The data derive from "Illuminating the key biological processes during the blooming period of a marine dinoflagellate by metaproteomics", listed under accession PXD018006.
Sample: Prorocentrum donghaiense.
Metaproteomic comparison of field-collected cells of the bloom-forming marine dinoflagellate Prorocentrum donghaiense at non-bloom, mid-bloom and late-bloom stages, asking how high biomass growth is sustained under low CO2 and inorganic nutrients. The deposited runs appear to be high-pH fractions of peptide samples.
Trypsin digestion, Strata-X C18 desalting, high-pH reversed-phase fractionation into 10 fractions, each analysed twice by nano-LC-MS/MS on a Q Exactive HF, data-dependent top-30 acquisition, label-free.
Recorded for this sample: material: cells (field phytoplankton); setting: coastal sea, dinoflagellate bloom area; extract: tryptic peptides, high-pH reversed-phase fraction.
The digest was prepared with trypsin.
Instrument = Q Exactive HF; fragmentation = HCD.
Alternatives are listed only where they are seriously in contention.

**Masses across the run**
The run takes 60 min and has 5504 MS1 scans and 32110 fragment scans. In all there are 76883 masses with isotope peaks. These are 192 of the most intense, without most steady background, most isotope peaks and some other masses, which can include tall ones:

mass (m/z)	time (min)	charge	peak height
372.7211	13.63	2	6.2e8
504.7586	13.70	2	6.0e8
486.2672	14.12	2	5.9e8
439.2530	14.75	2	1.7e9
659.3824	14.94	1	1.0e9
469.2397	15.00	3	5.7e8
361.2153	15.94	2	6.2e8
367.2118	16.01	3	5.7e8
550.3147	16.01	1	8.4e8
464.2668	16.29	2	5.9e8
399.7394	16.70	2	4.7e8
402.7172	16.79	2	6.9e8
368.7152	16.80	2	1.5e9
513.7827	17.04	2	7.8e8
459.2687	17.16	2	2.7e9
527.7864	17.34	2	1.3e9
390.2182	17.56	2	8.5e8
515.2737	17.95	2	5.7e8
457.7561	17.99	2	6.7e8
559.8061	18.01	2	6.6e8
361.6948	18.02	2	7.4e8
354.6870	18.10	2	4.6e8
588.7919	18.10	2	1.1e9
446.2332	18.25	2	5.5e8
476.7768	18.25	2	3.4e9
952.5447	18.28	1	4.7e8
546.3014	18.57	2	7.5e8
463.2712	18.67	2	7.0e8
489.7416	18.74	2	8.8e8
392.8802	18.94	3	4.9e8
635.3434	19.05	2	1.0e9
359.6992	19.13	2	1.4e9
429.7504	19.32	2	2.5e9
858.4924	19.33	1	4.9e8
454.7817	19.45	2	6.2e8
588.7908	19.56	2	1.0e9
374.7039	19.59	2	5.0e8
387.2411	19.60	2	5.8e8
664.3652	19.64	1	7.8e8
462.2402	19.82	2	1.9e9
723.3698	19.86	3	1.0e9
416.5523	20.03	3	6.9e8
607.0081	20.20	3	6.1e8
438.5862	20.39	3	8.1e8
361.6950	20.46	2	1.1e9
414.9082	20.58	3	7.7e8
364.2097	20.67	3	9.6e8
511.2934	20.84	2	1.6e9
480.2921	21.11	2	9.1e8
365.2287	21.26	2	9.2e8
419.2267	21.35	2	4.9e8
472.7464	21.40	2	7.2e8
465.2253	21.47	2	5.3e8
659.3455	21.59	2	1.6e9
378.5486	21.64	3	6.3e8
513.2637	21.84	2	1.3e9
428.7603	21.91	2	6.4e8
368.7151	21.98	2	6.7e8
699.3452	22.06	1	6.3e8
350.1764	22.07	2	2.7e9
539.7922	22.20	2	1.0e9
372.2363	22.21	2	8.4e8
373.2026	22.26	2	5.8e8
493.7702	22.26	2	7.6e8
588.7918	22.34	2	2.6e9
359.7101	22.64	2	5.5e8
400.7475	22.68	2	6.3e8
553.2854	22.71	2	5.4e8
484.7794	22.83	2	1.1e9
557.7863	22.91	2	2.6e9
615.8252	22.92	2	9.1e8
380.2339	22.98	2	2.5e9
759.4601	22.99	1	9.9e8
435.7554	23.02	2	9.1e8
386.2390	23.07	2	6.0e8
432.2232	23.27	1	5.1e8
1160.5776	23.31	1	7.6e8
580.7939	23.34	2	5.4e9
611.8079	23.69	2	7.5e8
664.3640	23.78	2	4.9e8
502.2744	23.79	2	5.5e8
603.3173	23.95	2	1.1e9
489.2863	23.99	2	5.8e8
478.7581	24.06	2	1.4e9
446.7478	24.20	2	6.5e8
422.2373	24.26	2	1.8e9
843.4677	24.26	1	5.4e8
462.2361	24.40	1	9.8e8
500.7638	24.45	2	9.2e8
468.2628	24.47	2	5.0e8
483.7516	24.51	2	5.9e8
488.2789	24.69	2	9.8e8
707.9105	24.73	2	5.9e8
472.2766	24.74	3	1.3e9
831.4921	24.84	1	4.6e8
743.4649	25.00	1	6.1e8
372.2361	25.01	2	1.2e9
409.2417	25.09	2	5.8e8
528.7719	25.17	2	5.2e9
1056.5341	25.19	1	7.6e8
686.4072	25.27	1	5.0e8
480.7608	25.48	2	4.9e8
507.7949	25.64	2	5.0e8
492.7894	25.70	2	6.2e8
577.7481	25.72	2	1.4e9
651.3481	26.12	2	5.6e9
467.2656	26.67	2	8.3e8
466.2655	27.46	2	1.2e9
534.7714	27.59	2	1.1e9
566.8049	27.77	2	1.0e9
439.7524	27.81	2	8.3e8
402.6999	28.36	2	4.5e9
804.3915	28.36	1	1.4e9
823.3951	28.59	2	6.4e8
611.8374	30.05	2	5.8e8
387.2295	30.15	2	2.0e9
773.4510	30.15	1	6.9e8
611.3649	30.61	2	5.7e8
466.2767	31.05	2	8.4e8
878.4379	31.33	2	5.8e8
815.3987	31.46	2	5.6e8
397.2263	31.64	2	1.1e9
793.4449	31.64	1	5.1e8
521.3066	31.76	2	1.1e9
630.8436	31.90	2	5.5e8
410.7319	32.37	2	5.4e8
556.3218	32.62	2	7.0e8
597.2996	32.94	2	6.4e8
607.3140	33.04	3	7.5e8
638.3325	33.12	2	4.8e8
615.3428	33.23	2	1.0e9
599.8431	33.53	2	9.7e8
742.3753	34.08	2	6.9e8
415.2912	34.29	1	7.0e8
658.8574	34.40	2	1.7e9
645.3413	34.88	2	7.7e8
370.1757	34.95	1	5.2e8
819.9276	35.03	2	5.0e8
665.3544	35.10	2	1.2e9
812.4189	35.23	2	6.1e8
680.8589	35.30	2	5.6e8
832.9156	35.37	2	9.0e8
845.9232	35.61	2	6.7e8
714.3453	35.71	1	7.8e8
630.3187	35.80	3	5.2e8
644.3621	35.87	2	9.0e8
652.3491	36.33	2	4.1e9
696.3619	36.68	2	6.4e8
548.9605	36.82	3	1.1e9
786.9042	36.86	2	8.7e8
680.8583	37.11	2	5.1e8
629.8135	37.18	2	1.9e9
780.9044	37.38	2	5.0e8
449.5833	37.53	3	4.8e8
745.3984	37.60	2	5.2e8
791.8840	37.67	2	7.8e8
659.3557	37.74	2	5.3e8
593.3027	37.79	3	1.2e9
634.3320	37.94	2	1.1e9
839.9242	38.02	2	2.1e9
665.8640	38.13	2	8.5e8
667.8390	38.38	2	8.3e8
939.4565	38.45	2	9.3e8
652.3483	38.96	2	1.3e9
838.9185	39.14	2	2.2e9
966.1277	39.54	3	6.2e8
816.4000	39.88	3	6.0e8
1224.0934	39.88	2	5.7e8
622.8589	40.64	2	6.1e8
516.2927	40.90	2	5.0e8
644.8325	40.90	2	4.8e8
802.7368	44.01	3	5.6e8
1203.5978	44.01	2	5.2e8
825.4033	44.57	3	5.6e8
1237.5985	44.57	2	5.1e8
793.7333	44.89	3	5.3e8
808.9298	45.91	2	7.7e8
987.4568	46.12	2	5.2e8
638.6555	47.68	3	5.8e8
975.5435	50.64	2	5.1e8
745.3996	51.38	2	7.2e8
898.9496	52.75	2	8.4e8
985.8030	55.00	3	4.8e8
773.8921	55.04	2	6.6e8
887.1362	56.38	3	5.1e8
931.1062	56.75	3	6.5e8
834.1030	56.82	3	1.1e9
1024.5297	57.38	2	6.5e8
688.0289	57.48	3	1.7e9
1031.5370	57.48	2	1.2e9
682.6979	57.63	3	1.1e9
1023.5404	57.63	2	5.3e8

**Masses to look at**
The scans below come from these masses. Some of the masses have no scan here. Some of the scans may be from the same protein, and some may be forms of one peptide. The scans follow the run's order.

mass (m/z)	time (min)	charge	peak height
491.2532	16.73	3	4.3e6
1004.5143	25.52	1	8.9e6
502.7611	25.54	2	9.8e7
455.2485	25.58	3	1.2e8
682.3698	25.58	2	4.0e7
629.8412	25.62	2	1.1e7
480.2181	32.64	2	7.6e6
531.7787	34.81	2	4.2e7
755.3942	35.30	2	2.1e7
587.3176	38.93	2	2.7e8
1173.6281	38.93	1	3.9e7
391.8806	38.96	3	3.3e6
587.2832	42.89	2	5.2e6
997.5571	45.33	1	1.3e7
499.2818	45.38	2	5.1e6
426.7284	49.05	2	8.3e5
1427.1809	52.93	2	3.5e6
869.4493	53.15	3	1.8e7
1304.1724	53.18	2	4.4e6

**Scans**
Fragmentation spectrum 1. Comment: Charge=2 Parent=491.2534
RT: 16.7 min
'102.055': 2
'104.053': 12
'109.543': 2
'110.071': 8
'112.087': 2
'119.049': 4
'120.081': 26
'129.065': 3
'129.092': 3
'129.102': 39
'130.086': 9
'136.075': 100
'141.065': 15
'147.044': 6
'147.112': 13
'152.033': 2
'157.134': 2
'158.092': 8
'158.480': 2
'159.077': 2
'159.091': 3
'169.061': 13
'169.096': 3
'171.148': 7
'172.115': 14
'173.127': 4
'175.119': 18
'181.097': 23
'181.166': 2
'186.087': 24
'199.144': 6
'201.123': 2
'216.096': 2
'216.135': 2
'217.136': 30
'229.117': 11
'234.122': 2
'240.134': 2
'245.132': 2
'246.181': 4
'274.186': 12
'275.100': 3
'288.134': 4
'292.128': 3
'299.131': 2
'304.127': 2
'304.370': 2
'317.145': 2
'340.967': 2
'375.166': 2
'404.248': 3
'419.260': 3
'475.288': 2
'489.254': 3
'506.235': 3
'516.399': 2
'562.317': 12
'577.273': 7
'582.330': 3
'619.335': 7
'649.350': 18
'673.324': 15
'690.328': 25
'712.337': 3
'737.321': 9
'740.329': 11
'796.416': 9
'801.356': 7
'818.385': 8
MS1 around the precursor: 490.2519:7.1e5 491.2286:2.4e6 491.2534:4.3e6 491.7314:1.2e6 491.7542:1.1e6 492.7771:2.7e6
Proposed peptide: ANFSSAGTVK 0.99
From: RRM domain-containing protein (PCOR1329_LOCUS19780, A0ABN9RDI3, Prorocentrum cordatum)
What each peak is:
129.102 → y1-H2O+
120.081 → imm(F)
186.087 → b2+
649.350 → y7+
147.112 → y1+
169.061 → b2-NH3+
562.317 → y6+
130.086 → y1-NH3+
796.416 → y8+
158.092 → a2+
246.181 → y2+
404.248 → y4+
475.288 → y5+
317.145 → int SAGT
216.096 → int SAG

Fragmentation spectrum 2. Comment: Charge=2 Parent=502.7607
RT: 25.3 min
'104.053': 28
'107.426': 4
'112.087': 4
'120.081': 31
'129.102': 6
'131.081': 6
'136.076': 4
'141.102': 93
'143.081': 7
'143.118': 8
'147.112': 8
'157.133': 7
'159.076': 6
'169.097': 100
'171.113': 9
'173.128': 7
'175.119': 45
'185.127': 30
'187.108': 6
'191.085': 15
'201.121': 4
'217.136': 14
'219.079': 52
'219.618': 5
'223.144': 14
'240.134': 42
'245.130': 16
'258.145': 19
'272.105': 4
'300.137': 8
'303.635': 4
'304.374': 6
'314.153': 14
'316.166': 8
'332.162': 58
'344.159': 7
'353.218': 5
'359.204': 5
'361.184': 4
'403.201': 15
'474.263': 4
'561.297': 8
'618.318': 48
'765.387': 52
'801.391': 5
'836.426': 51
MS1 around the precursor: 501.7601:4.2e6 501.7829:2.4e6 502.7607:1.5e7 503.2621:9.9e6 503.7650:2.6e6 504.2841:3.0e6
Proposed peptide: APAFGSLADR 0.99
From: Uncharacterized protein (PCOR1329_LOCUS46941, A0ABN9UB51, Prorocentrum cordatum)
What each peak is:
169.097 → b2+
141.102 → a2+
765.387 → y7+
836.426 → y8+
618.318 → y6+
175.119 → y1+
240.134 → b3+
120.081 → imm(F)
185.127 → int LA
258.145 → int GSL
561.297 → y5+
316.166 → int PAF
157.133 → int LA-CO
344.159 → y3-NH3+
112.087 → imm(R-NH3)
474.263 → y4+
361.184 → y3+

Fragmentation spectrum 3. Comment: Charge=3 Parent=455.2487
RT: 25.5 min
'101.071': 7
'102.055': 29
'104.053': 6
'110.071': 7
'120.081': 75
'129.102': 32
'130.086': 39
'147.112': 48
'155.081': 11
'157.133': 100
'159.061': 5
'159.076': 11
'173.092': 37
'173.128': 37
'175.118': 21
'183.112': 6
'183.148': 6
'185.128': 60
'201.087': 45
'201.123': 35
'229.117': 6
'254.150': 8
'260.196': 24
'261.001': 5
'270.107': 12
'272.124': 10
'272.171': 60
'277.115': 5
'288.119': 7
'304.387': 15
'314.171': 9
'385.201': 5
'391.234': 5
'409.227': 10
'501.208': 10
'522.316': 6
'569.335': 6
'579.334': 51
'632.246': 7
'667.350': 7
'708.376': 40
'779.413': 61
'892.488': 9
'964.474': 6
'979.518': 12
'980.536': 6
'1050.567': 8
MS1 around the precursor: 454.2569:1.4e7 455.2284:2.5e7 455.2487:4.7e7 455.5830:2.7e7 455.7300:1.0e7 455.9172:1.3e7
Proposed peptide: LAEASLAEGLHPR 0.99
From: T-complex protein 1 subunit zeta (PCOR1329_LOCUS58610, A0ABN9VJF4, Prorocentrum cordatum)
What each peak is:
157.133 → a2+
779.413 → y7+
185.128 → b2+
272.171 → y2+
579.334 → y5+
201.087 → int AE
708.376 → y6+
173.092 → int AE-CO
173.128 → int SL-CO
201.123 → int SL
102.055 → imm(E)
175.118 → y1+
270.107 → int EAS-H2O
979.518 → y9+
159.076 → int AS
272.124 → int AEA
409.227 → y3+
892.488 → y8+
314.171 → b3+
1050.567 → y10+
288.119 → int EAS
110.071 → imm(H)
522.316 → y4+
183.112 → int SL-H2O

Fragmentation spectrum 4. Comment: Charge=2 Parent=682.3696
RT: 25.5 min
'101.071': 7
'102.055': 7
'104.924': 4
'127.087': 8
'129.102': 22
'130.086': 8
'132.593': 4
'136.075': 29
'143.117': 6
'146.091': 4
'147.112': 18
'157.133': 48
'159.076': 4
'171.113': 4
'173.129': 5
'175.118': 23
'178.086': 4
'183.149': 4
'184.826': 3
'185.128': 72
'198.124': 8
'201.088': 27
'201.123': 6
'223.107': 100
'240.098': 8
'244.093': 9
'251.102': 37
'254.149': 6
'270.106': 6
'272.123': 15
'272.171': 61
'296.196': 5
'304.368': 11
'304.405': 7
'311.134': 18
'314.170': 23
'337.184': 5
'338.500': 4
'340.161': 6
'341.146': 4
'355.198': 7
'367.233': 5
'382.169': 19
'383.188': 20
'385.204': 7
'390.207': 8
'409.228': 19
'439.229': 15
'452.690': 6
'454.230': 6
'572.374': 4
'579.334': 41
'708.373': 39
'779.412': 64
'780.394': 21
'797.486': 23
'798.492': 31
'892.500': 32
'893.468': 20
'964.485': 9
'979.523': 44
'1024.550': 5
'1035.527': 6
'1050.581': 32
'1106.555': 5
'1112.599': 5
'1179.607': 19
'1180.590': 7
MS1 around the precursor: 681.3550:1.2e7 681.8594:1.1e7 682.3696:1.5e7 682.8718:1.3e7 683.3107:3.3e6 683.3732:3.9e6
The same neutral mass as scan 3, in a different charge state and at about the same time. Shared peaks include scan 3's y1+, y2+, y3+, y5+, y6+, y7+, y8+ and y9+.
Proposed peptide: LAEASLAEGLHPR 0.99
From: T-complex protein 1 subunit zeta (PCOR1329_LOCUS58610, A0ABN9VJF4, Prorocentrum cordatum)
What each peak is:
185.128 → b2+
779.412 → y7+
272.171 → y2+
157.133 → a2+
979.523 → y9+
579.334 → y5+
708.373 → y6+
892.500 → y8+
201.088 → int AE
314.170 → b3+
175.118 → y1+
1179.607 → y11+
409.228 → y3+
272.123 → int AEA
390.207 → y7++
385.204 → b4+
102.055 → imm(E)
143.117 → int GL-CO
454.230 → b5-H2O+
201.123 → int SL
173.129 → int SL-CO
171.113 → int GL
159.076 → int AS

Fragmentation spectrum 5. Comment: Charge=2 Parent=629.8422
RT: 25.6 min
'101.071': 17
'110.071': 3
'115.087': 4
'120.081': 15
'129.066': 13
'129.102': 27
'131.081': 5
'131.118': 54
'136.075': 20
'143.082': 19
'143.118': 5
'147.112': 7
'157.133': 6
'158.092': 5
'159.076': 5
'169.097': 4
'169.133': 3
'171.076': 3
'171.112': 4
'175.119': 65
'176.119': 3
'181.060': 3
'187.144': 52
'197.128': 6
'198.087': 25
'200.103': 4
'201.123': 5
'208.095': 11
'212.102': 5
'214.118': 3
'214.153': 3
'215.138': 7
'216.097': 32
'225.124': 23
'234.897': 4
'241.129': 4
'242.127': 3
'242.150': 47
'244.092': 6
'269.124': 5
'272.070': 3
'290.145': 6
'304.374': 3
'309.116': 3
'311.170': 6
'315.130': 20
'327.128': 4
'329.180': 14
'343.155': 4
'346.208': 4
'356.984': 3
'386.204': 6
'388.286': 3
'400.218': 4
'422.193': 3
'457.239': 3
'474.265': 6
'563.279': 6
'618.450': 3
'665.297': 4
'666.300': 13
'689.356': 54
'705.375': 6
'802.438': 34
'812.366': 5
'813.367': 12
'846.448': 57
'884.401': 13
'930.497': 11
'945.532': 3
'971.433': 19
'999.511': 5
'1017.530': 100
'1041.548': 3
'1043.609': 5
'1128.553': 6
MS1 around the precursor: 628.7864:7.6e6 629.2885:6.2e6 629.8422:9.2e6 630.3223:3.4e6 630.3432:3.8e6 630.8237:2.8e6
Proposed peptide: LQSQISQALDR 0.99
From: Intraflagellar transport protein 57 homolog (PCOR1329_LOCUS35671, A0ABN9T549, Prorocentrum cordatum)
What each peak is:
1017.530 → y9+
175.119 → y1+
689.356 → y6+
242.150 → b2+
802.438 → y7+
225.124 → b2-NH3+
101.071 → imm(Q)
329.180 → b3+
930.497 → y8+
290.145 → y2+
1128.553 → y10-NH3+
311.170 → b3-H2O+
386.204 → y3-NH3+
474.265 → y4+
999.511 → y9-H2O+
158.092 → y1-NH3+
400.218 → int ISQA
214.153 → a2+
457.239 → b4+

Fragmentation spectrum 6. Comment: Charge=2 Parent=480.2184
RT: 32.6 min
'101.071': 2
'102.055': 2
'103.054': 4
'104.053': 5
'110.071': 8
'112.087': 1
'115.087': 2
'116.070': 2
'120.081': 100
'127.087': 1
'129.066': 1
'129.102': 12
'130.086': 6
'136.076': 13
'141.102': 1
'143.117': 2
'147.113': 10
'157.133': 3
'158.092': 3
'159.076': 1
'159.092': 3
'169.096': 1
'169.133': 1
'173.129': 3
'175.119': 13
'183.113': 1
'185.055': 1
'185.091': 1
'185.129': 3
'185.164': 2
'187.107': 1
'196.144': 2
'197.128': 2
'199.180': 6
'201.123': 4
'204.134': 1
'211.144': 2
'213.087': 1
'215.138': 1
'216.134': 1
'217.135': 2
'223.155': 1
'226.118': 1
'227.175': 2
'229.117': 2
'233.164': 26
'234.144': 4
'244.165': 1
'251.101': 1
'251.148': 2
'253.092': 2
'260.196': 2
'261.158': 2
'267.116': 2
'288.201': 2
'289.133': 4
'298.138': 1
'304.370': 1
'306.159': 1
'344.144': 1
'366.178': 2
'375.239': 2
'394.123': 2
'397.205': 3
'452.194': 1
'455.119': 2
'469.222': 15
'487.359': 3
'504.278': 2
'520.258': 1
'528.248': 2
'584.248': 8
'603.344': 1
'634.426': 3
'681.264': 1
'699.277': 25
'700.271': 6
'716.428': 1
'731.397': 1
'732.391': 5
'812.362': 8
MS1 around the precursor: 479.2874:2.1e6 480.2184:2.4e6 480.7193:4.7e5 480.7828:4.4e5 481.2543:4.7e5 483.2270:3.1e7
Proposed peptide: FLDDYMR 0.99
From: Guanylate-binding protein N-terminal domain-containing protein (PCOR1329_LOCUS65283, A0ABN9W9K2, Prorocentrum cordatum)
What each peak is:
120.081 → imm(F)
233.164 → a2+
699.277 → y5+
469.222 → y3+
175.119 → y1+
136.076 → imm(Y)
584.248 → y4+
812.362 → y6+
104.053 → imm(M)
201.123 → int LD-CO
289.133 → y2-NH3+
158.092 → y1-NH3+
261.158 → b2+
229.117 → int LD
394.123 → int DDY
306.159 → y2+
452.194 → y3-NH3+
112.087 → imm(R-NH3)
344.144 → int LDD
681.264 → y5-H2O+

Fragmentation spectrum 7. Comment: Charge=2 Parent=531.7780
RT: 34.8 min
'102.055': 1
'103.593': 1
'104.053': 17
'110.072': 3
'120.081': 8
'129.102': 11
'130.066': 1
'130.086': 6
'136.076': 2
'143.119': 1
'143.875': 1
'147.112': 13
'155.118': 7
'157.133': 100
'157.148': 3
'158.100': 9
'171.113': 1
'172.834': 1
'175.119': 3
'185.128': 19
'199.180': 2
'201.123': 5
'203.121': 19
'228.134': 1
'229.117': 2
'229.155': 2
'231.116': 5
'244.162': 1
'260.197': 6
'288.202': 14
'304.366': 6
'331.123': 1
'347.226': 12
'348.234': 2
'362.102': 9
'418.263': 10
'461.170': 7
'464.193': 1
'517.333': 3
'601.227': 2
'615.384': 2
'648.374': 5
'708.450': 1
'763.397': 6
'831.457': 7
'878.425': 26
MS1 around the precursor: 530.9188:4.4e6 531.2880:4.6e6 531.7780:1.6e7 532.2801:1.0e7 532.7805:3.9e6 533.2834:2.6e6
Proposed peptide: AIDDMVASLK 0.99
From: Uncharacterized protein (PCOR1329_LOCUS81221, A0ABN9Y4H7, Prorocentrum cordatum)
What each peak is:
157.133 → a2+
878.425 → y8+
203.121 → int MV-CO
185.128 → b2+
104.053 → imm(M)
147.112 → y1+
347.226 → y3+
129.102 → y1-H2O+
418.263 → y4+
362.102 → int DDM
461.170 → int DDMV
130.086 → y1-NH3+
763.397 → y7+
260.197 → y2+
201.123 → int SL
231.116 → int MV
648.374 → y6+
517.333 → y5+
229.117 → int ID
171.113 → int VA
143.119 → int VA-CO

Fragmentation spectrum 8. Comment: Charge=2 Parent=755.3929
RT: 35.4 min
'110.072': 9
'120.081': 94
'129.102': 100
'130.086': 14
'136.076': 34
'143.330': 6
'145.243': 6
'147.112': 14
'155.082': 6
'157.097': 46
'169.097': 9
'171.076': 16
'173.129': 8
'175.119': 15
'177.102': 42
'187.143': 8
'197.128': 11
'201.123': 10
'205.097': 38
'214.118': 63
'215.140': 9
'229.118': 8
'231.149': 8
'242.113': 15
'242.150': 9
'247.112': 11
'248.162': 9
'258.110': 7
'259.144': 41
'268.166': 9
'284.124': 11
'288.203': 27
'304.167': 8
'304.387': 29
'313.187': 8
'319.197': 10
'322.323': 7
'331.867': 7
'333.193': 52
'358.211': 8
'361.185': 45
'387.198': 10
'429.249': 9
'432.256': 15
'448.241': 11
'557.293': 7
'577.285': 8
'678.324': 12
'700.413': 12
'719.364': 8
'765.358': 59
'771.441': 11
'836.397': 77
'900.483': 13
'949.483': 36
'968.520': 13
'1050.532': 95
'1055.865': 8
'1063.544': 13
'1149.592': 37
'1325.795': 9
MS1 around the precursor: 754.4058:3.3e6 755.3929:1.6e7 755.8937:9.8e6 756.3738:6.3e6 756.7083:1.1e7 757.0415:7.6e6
Proposed peptide: GVGFVTLASTEEATK 0.99
From: Polyadenylate-binding protein (PCOR1329_LOCUS9177, A0ABN9Q9M6, Prorocentrum cordatum)
What each peak is:
129.102 → a2+
1050.532 → y10+
120.081 → imm(F)
836.397 → y8+
214.118 → b3+
765.358 → y7+
333.193 → a4+
157.097 → b2+
361.185 → b4+
177.102 → int GF-CO
205.097 → int GF
1149.592 → y11+
949.483 → y9+
130.086 → y1-NH3+
147.112 → y1+
678.324 → y6+
448.241 → y4+
197.128 → int TL-H2O
319.197 → y3+
201.123 → int VT
215.140 → int TL
248.162 → y2+
577.285 → y5+
304.167 → int VGF
187.143 → int TL-CO
173.129 → int VT-CO

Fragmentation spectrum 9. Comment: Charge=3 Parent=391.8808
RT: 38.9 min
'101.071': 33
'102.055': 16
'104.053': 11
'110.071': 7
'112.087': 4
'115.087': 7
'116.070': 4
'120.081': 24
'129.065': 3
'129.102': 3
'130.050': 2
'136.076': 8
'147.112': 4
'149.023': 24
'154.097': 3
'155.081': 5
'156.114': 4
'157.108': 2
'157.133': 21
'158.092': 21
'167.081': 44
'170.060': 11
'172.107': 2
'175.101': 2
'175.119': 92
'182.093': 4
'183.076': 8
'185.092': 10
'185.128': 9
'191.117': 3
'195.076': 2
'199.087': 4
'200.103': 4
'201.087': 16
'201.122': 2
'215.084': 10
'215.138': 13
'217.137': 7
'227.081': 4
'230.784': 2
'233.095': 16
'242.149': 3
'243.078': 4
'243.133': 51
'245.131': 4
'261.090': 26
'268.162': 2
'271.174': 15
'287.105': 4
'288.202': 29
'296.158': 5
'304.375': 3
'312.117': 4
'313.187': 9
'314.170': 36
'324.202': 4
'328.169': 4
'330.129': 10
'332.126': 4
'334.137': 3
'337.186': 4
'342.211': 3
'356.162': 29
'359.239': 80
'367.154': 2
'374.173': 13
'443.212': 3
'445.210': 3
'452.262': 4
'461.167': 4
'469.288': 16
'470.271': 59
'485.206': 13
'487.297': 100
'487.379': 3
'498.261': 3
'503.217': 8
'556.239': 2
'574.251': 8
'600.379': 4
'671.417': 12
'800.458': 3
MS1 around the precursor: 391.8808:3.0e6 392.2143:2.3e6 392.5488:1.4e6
Proposed peptide: EMLEAIQALR 0.99
From: Uncharacterized protein (PCOR1329_LOCUS43130, A0ABN9TWZ5, Prorocentrum cordatum)
What each peak is:
487.297 → y4+
175.119 → y1+
359.239 → y3+
470.271 → y4-NH3+
243.133 → int LE
314.170 → int LEA
101.071 → imm(Q)
356.162 → b3-H2O+
288.202 → y2+
261.090 → b2+
157.133 → int AI-CO
158.092 → y1-NH3+
469.288 → y4-H2O+
201.087 → int EA
233.095 → a2+
102.055 → a1+
271.174 → y2-NH3+
215.138 → int LE-CO
374.173 → b3+
485.206 → b4-H2O+
671.417 → y6+
104.053 → imm(M)
185.128 → int AI
313.187 → int AIQ
503.217 → b4+
183.076 → int EA-H2O
574.251 → b5+
217.137 → int ML-CO
296.158 → int LEA-H2O
600.379 → y5+
243.078 → b2-H2O+
245.131 → int ML
200.103 → int QA
112.087 → imm(R-NH3)
445.210 → int MLEA
342.211 → y3-NH3+
242.149 → int IQ
800.458 → y7+
556.239 → b5-H2O+
172.107 → int QA-CO
157.108 → y1-H2O+

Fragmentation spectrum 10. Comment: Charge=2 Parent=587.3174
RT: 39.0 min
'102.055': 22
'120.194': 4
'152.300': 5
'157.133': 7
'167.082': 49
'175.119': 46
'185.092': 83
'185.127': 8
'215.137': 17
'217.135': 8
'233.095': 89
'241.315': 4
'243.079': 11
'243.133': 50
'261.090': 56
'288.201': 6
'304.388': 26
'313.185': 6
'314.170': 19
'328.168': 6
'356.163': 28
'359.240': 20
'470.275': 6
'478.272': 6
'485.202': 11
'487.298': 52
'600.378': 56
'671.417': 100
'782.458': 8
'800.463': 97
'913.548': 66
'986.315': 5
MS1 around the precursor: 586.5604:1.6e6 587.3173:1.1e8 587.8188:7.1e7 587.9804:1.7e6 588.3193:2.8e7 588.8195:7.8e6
Same neutral mass as scan 9, at another charge and at about the same time. Shared peaks include scan 9's b2+, y1+, y2+, y3+, y4+, y5+, y6+ and y7+.
Proposed peptide: EMLEAIQALR 0.99
From: Uncharacterized protein (PCOR1329_LOCUS43130, A0ABN9TWZ5, Prorocentrum cordatum)
What each peak is:
671.417 → y6+
800.463 → y7+
233.095 → a2+
913.548 → y8+
600.378 → y5+
261.090 → b2+
487.298 → y4+
243.133 → int LE
175.119 → y1+
356.163 → b3-H2O+
102.055 → a1+
359.240 → y3+
314.170 → int LEA
215.137 → int LE-CO
243.079 → b2-H2O+
485.202 → b4-H2O+
782.458 → y7-H2O+
185.127 → int AI
157.133 → int AI-CO
288.201 → y2+
470.275 → y4-NH3+
313.185 → int AIQ

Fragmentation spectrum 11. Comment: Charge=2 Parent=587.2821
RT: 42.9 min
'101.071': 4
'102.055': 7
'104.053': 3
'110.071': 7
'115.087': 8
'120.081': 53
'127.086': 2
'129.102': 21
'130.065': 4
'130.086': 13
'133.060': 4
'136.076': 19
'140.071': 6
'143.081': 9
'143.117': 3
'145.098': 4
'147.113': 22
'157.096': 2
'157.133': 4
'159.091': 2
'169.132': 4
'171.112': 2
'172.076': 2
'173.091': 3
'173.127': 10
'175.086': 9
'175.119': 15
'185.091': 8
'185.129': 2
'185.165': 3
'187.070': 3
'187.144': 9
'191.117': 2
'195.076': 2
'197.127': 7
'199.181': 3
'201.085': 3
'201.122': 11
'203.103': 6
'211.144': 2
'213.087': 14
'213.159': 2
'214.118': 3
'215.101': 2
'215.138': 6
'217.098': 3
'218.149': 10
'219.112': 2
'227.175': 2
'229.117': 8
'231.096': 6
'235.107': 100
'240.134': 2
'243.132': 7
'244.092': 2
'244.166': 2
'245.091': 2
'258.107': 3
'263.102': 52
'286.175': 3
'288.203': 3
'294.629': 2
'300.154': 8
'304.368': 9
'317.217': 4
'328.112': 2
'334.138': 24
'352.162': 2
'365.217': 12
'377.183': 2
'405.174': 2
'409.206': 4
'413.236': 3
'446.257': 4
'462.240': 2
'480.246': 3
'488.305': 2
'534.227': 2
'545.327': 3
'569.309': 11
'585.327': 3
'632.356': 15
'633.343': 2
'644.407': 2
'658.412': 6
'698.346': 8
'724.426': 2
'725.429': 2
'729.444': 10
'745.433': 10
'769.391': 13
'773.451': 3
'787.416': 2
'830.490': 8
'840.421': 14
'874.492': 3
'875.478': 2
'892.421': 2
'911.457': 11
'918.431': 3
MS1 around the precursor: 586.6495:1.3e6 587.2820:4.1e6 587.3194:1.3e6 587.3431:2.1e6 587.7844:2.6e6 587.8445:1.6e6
Proposed peptide: DFAAAEGFFAK 0.99
From: COPA/B TPR domain-containing protein (PCOR1329_LOCUS18697, A0ABN9RA71, Prorocentrum cordatum)
What each peak is:
235.107 → a2+
120.081 → imm(F)
263.102 → b2+
334.138 → b3+
147.113 → y1+
129.102 → y1-H2O+
840.421 → y8+
769.391 → y7+
130.086 → y1-NH3+
365.217 → y3+
569.309 → y5+
201.122 → y2-NH3+
911.457 → y9+
218.149 → y2+
143.081 → int AA
698.346 → y6+
115.087 → int AA-CO
102.055 → imm(E)
187.070 → int EG
258.107 → int AEG
214.118 → int AAA
173.091 → int AE-CO
201.085 → int AE
377.183 → a4+
352.162 → int GFF
405.174 → b4+
191.117 → int FA-CO
245.091 → b2-H2O+
219.112 → int FA

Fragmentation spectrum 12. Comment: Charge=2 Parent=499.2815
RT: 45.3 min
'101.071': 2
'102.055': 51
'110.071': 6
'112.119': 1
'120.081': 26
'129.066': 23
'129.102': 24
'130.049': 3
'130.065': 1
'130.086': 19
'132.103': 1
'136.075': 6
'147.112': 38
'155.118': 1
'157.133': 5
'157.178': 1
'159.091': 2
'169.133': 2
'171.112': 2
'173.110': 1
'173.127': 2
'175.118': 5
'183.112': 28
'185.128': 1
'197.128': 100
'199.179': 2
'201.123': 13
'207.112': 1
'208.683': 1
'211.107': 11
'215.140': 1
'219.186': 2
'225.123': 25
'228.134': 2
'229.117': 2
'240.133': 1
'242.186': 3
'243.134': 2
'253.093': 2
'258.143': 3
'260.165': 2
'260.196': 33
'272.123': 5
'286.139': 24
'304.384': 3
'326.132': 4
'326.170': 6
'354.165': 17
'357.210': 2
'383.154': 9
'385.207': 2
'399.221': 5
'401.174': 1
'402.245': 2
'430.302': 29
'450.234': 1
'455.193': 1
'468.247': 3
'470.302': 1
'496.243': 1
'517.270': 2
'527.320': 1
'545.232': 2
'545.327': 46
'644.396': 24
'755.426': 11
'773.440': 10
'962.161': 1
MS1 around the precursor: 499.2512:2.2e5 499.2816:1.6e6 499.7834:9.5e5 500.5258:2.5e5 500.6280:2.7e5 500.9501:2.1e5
Proposed peptide: [-17.0265]-QIEVDGLLK 0.99
From: Uncharacterized protein (PCOR1329_LOCUS46941, A0ABN9UB51, Prorocentrum cordatum)
What each peak is:
197.128 → a2+
102.055 → imm(E)
545.327 → y5+
147.112 → y1+
260.196 → y2+
430.302 → y4+
225.123 → b2+
644.396 → y6+
286.139 → int DGL
129.102 → y1-H2O+
130.086 → y1-NH3+
354.165 → b3+
201.123 → int EV-CO
211.107 → int EV-H2O
755.426 → y7-H2O+
773.440 → y7+
326.170 → a3+
272.123 → int VDG
399.221 → int DGLL
242.186 → y2-H2O+
171.112 → int GL
385.207 → int VDGL
101.071 → imm(Q)
229.117 → int EV
243.134 → int IE
207.112 → b2-H2O+
527.320 → y5-H2O+
215.140 → int IE-CO

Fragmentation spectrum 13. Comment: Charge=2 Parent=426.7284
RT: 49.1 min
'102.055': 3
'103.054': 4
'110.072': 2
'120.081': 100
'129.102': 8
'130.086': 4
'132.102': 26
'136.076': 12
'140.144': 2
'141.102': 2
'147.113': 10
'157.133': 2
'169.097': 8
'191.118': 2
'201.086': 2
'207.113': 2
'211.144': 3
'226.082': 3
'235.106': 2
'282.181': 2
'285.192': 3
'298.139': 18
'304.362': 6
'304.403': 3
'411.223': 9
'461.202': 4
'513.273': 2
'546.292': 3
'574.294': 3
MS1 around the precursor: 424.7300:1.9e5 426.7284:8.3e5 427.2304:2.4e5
Proposed peptide: LPAEYFL 0.70; else something unlisted 0.30
From: Serine/threonine-protein phosphatase (PCOR1329_LOCUS8148, A0ABN9Q2B8, Prorocentrum cordatum), if the peptide is right
What each peak is:
120.081 → imm(F)
132.102 → y1+
298.139 → int PAE
136.076 → imm(Y)
411.223 → b4+
169.097 → int PA
461.202 → int PAEY
102.055 → imm(E)
211.144 → b2+
141.102 → int PA-CO
201.086 → int AE
282.181 → b3+

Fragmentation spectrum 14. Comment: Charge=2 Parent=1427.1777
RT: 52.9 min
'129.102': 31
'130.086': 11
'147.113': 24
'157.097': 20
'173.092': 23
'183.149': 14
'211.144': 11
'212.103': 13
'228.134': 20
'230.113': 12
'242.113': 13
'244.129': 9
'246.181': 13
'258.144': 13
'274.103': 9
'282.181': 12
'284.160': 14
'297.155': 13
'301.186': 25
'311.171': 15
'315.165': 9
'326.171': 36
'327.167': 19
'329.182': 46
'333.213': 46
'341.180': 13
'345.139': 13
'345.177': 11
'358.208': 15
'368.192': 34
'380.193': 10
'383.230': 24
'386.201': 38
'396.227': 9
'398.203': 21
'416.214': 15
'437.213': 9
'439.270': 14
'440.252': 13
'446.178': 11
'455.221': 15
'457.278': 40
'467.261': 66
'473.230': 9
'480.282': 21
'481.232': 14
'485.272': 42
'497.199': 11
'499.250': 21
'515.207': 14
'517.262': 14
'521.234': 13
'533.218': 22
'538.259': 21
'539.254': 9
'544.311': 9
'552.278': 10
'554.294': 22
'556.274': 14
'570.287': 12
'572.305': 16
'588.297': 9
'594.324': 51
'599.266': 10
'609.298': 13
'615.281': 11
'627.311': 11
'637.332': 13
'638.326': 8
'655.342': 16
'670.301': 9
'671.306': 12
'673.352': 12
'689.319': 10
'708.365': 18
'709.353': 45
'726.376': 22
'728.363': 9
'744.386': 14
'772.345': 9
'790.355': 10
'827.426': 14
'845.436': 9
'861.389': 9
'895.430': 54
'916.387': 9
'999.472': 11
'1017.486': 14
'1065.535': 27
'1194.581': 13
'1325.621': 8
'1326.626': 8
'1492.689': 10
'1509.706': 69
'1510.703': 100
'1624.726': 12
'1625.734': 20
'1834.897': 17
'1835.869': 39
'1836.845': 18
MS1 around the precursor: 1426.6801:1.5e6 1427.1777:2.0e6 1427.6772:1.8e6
Proposed peptide: GVATGVSTATGDPIDPAM[+15.9949]EGIWDNFSVK at M+2 0.90; else GVATGVSTATGDPIDP[+15.9949]AMEGIWDNFSVK at M+2 0.10
Same sequence; the site is what is uncertain.
From: T-complex protein 1 subunit zeta (PCOR1329_LOCUS58610, A0ABN9VJF4, Prorocentrum cordatum)
What each peak is, taking the likeliest candidate:
1510.703 → y13+ isotope
1509.706 → y13+
467.261 → b6-H2O+
895.430 → y7+
594.324 → y5+
329.182 → b4+
333.213 → y3+
709.353 → y6+
485.272 → b6+
457.278 → a6+
386.201 → b5+
326.171 → int DPI
368.192 → b5-H2O+
129.102 → a2+
1065.535 → y9+
301.186 → a4+
147.113 → y1+
173.092 → int AT
554.294 → b7-H2O+
726.376 → b9-H2O+
480.282 → y4+
157.097 → b2+
228.134 → b3+
1625.734 → y14+ isotope
572.305 → b7+
655.342 → b8-H2O+
311.171 → b4-H2O+
358.208 → a5+
183.149 → int PI-CO
827.426 → b10-H2O+
744.386 → b9+
1017.486 → b12+
246.181 → y2+
1194.581 → y10+
258.144 → int TGV
212.103 → int ATG-H2O
345.139 → int ATGD
1624.726 → y14+
230.113 → int ATG
673.352 → b8+
615.281 → int PAM[+15.9949]EGI
211.144 → int PI
999.472 → b12-H2O+
130.086 → y1-NH3+
345.177 → int TGVS
1492.689 → y13-NH3+
544.311 → a7+
274.103 → int TGD
244.129 → int GVS
845.436 → b10+

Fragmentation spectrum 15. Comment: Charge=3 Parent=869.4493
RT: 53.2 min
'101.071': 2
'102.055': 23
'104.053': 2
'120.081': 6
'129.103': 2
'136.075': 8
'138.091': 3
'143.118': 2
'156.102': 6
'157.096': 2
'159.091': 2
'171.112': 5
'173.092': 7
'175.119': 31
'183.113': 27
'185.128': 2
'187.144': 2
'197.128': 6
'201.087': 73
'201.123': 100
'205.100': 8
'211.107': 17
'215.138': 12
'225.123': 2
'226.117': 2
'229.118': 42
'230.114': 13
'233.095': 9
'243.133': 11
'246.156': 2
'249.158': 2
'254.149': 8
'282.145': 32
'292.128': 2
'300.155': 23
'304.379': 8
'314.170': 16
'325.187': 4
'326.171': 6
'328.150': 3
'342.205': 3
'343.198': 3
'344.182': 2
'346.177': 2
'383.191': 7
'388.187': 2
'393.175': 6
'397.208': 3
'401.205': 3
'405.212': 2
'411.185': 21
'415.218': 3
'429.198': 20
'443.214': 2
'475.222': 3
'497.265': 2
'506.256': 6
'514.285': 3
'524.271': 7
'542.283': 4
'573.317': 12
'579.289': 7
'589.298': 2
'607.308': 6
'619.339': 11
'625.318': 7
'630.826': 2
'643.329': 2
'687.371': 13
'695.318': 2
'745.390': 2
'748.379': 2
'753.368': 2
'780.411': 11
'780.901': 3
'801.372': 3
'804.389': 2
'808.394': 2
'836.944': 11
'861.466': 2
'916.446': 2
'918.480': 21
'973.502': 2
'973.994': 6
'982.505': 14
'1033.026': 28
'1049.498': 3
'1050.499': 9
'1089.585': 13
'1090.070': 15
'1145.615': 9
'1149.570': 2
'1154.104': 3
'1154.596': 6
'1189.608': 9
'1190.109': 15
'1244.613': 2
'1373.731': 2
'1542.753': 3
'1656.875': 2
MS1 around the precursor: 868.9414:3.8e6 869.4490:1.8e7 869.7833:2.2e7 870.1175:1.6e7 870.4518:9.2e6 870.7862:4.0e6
Proposed peptide: EVAELTQYIADLDAGRIELTTER 0.99
From: Uncharacterized protein (PCOR1329_LOCUS46941, A0ABN9UB51, Prorocentrum cordatum)
What each peak is:
201.123 → a2+
201.087 → int AE
229.118 → b2+
282.145 → b3-H2O+
175.119 → y1+
1033.026 → y18++
300.155 → b3+
102.055 → a1+
918.480 → y16++
411.185 → b4-H2O+
429.198 → b4+
211.107 → b2-H2O+
314.170 → int AEL
1190.109 → y21++ isotope
982.505 → y17++
687.371 → y12++
230.114 → int TQ
1089.585 → y19++
215.138 → int LT
573.317 → y10++
836.944 → y15++
619.339 → y5+
243.133 → int EL
780.411 → y14++
1189.608 → y21++
1145.615 → y10+
136.075 → imm(Y)
173.092 → int AE-CO
625.318 → b6-H2O+
524.271 → b5-H2O+
506.256 → y4+
973.994 → y17-NH3++
1154.596 → y20++ isotope
393.175 → int TQY
326.171 → int ELT-H2O
197.128 → int LT-H2O
171.112 → int VA
325.187 → int LTQ-H2O
542.283 → b5+
1154.104 → y20++
343.198 → int LTQ
1542.753 → y14-NH3+
415.218 → int AELT
401.205 → a4+
514.285 → a5+
292.128 → int QY
643.329 → b6+
344.182 → int ELT
916.446 → b8-H2O+
388.187 → y3-NH3+
405.212 → y3+
185.128 → int IA
748.379 → y6+
225.123 → int EL-H2O
861.466 → y7+
101.071 → imm(Q)
1373.731 → y12+
973.502 → y17-H2O++
630.826 → y11++
187.144 → int LT-CO
753.368 → b7-H2O+
143.118 → int VA-CO

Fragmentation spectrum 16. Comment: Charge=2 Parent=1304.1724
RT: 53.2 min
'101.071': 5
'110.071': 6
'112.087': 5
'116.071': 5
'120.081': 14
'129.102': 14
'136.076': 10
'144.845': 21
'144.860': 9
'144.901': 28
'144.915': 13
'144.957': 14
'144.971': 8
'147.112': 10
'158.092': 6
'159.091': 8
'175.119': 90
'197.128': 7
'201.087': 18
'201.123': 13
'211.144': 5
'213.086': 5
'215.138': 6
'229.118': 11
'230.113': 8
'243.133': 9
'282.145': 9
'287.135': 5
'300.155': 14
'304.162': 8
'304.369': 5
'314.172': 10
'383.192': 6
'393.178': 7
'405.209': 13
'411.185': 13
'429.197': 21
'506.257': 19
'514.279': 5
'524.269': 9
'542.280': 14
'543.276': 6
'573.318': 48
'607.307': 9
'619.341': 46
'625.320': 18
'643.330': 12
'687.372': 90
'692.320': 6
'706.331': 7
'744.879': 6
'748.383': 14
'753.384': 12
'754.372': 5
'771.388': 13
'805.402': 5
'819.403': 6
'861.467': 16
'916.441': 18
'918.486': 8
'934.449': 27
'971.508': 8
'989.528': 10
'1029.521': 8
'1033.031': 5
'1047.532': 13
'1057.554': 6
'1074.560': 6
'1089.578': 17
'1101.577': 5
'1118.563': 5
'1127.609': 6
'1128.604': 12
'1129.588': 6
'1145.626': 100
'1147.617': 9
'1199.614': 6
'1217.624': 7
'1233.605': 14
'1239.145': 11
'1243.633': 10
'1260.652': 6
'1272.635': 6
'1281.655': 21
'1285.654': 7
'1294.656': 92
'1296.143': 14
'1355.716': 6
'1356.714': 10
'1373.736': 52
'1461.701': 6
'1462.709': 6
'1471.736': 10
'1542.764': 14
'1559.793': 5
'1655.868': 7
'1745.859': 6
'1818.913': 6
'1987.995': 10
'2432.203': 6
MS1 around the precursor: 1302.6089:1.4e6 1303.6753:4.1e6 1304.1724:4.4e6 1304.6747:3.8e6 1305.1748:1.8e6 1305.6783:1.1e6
Proposed peptide: EVAELTQYIADLDAGRIELTTER at M+1 0.99
From: Uncharacterized protein (PCOR1329_LOCUS46941, A0ABN9UB51, Prorocentrum cordatum)
What each peak is:
1145.626 → y10+
1294.656 → precursor-H2O++
175.119 → y1+
687.372 → y12++
1373.736 → y12+
619.341 → y5+
934.449 → b8+
429.197 → b4+
506.257 → y4+
201.087 → int AE
625.320 → b6-H2O+
916.441 → b8-H2O+
1089.578 → y19++
861.467 → y7+
1542.764 → y14-NH3+
748.383 → y6+
542.280 → b5+
1233.605 → b11+
300.155 → b3+
411.185 → b4-H2O+
1047.532 → b9+
201.123 → a2+
771.388 → b7+
405.209 → y3+
643.330 → b6+
1128.604 → y10-NH3+
753.384 → b7-H2O+
1239.145 → y22++
229.118 → b2+
1243.633 → y11-NH3+
1987.995 → b18+
1356.714 → y12-NH3+
136.076 → imm(Y)
314.172 → int AEL
1471.736 → y13-NH3+
524.269 → b5-H2O+
282.145 → b3-H2O+
243.133 → int EL
304.162 → y2+
1029.521 → b9-H2O+
918.486 → y16++
230.113 → int TQ
1655.868 → y15-NH3+
393.178 → int TQY
197.128 → int LT-H2O
1462.709 → b13+ isotope
1127.609 → y10-H2O+
1818.913 → y16-NH3+
1355.716 → y12-H2O+
744.879 → y13++
158.092 → y1-NH3+
1260.652 → y11+
215.138 → int LT
1461.701 → b13+
1057.554 → y9-NH3+
2432.203 → b22+
1745.859 → b16+
1033.031 → y18++
287.135 → y2-NH3+
101.071 → imm(Q)
112.087 → imm(R-NH3)
1559.793 → y14+
1118.563 → b10+

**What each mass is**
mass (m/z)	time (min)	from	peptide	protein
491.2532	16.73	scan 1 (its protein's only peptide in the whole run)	ANFSSAGTVK	RRM domain-containing protein (A0ABN9RDI3) (rests on one peptide)
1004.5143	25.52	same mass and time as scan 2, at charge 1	APAFGSLADR	Uncharacterized protein (A0ABN9UB51)
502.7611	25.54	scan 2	APAFGSLADR	Uncharacterized protein (A0ABN9UB51)
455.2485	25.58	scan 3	LAEASLAEGLHPR	T-complex protein 1 subunit zeta (A0ABN9VJF4)
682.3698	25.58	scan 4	LAEASLAEGLHPR	T-complex protein 1 subunit zeta (A0ABN9VJF4)
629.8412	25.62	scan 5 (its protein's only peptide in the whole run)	LQSQISQALDR	Intraflagellar transport protein 57 homolog (A0ABN9T549) (rests on one peptide)
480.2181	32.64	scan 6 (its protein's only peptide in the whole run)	FLDDYMR	Guanylate-binding protein N-terminal domain-containing protein (A0ABN9W9K2) (rests on one peptide)
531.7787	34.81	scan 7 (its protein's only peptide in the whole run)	AIDDMVASLK	Uncharacterized protein (A0ABN9Y4H7) (rests on one peptide)
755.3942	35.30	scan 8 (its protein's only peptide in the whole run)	GVGFVTLASTEEATK	Polyadenylate-binding protein (A0ABN9Q9M6) (rests on one peptide)
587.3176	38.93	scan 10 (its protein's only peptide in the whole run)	EMLEAIQALR	Uncharacterized protein (A0ABN9TWZ5) (rests on one peptide)
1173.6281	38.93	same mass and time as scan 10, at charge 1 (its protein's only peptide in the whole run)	EMLEAIQALR	Uncharacterized protein (A0ABN9TWZ5) (rests on one peptide)
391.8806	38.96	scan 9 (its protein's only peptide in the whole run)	EMLEAIQALR	Uncharacterized protein (A0ABN9TWZ5) (rests on one peptide)
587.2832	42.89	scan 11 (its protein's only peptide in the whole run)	DFAAAEGFFAK	COPA/B TPR domain-containing protein (A0ABN9RA71) (rests on one peptide)
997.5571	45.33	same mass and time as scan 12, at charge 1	[-17.0265]-QIEVDGLLK	Uncharacterized protein (A0ABN9UB51)
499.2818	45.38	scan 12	[-17.0265]-QIEVDGLLK	Uncharacterized protein (A0ABN9UB51)
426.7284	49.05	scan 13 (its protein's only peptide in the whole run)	LPAEYFL (uncertain)	Serine/threonine-protein phosphatase (A0ABN9Q2B8), if the peptide is right (rests on one peptide)
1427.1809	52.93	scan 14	GVATGVSTATGDPIDPAM[+15.9949]EGIWDNFSVK at M+2 (site uncertain)	T-complex protein 1 subunit zeta (A0ABN9VJF4)
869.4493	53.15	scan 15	EVAELTQYIADLDAGRIELTTER	Uncharacterized protein (A0ABN9UB51)
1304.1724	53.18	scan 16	EVAELTQYIADLDAGRIELTTER at M+1	Uncharacterized protein (A0ABN9UB51)

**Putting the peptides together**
- Scans 2, 12, 15 and 16: 3 peptides of Uncharacterized protein (PCOR1329_LOCUS46941, A0ABN9UB51, Prorocentrum cordatum). These scans cover residues 611-633, 941-950 and 1220-1228 of its 1275 residues.
- Scans 3, 4 and 14: 2 peptides of T-complex protein 1 subunit zeta (PCOR1329_LOCUS58610, A0ABN9VJF4, Prorocentrum cordatum). These scans cover residues 48-60 and 423-450 of its 480 residues.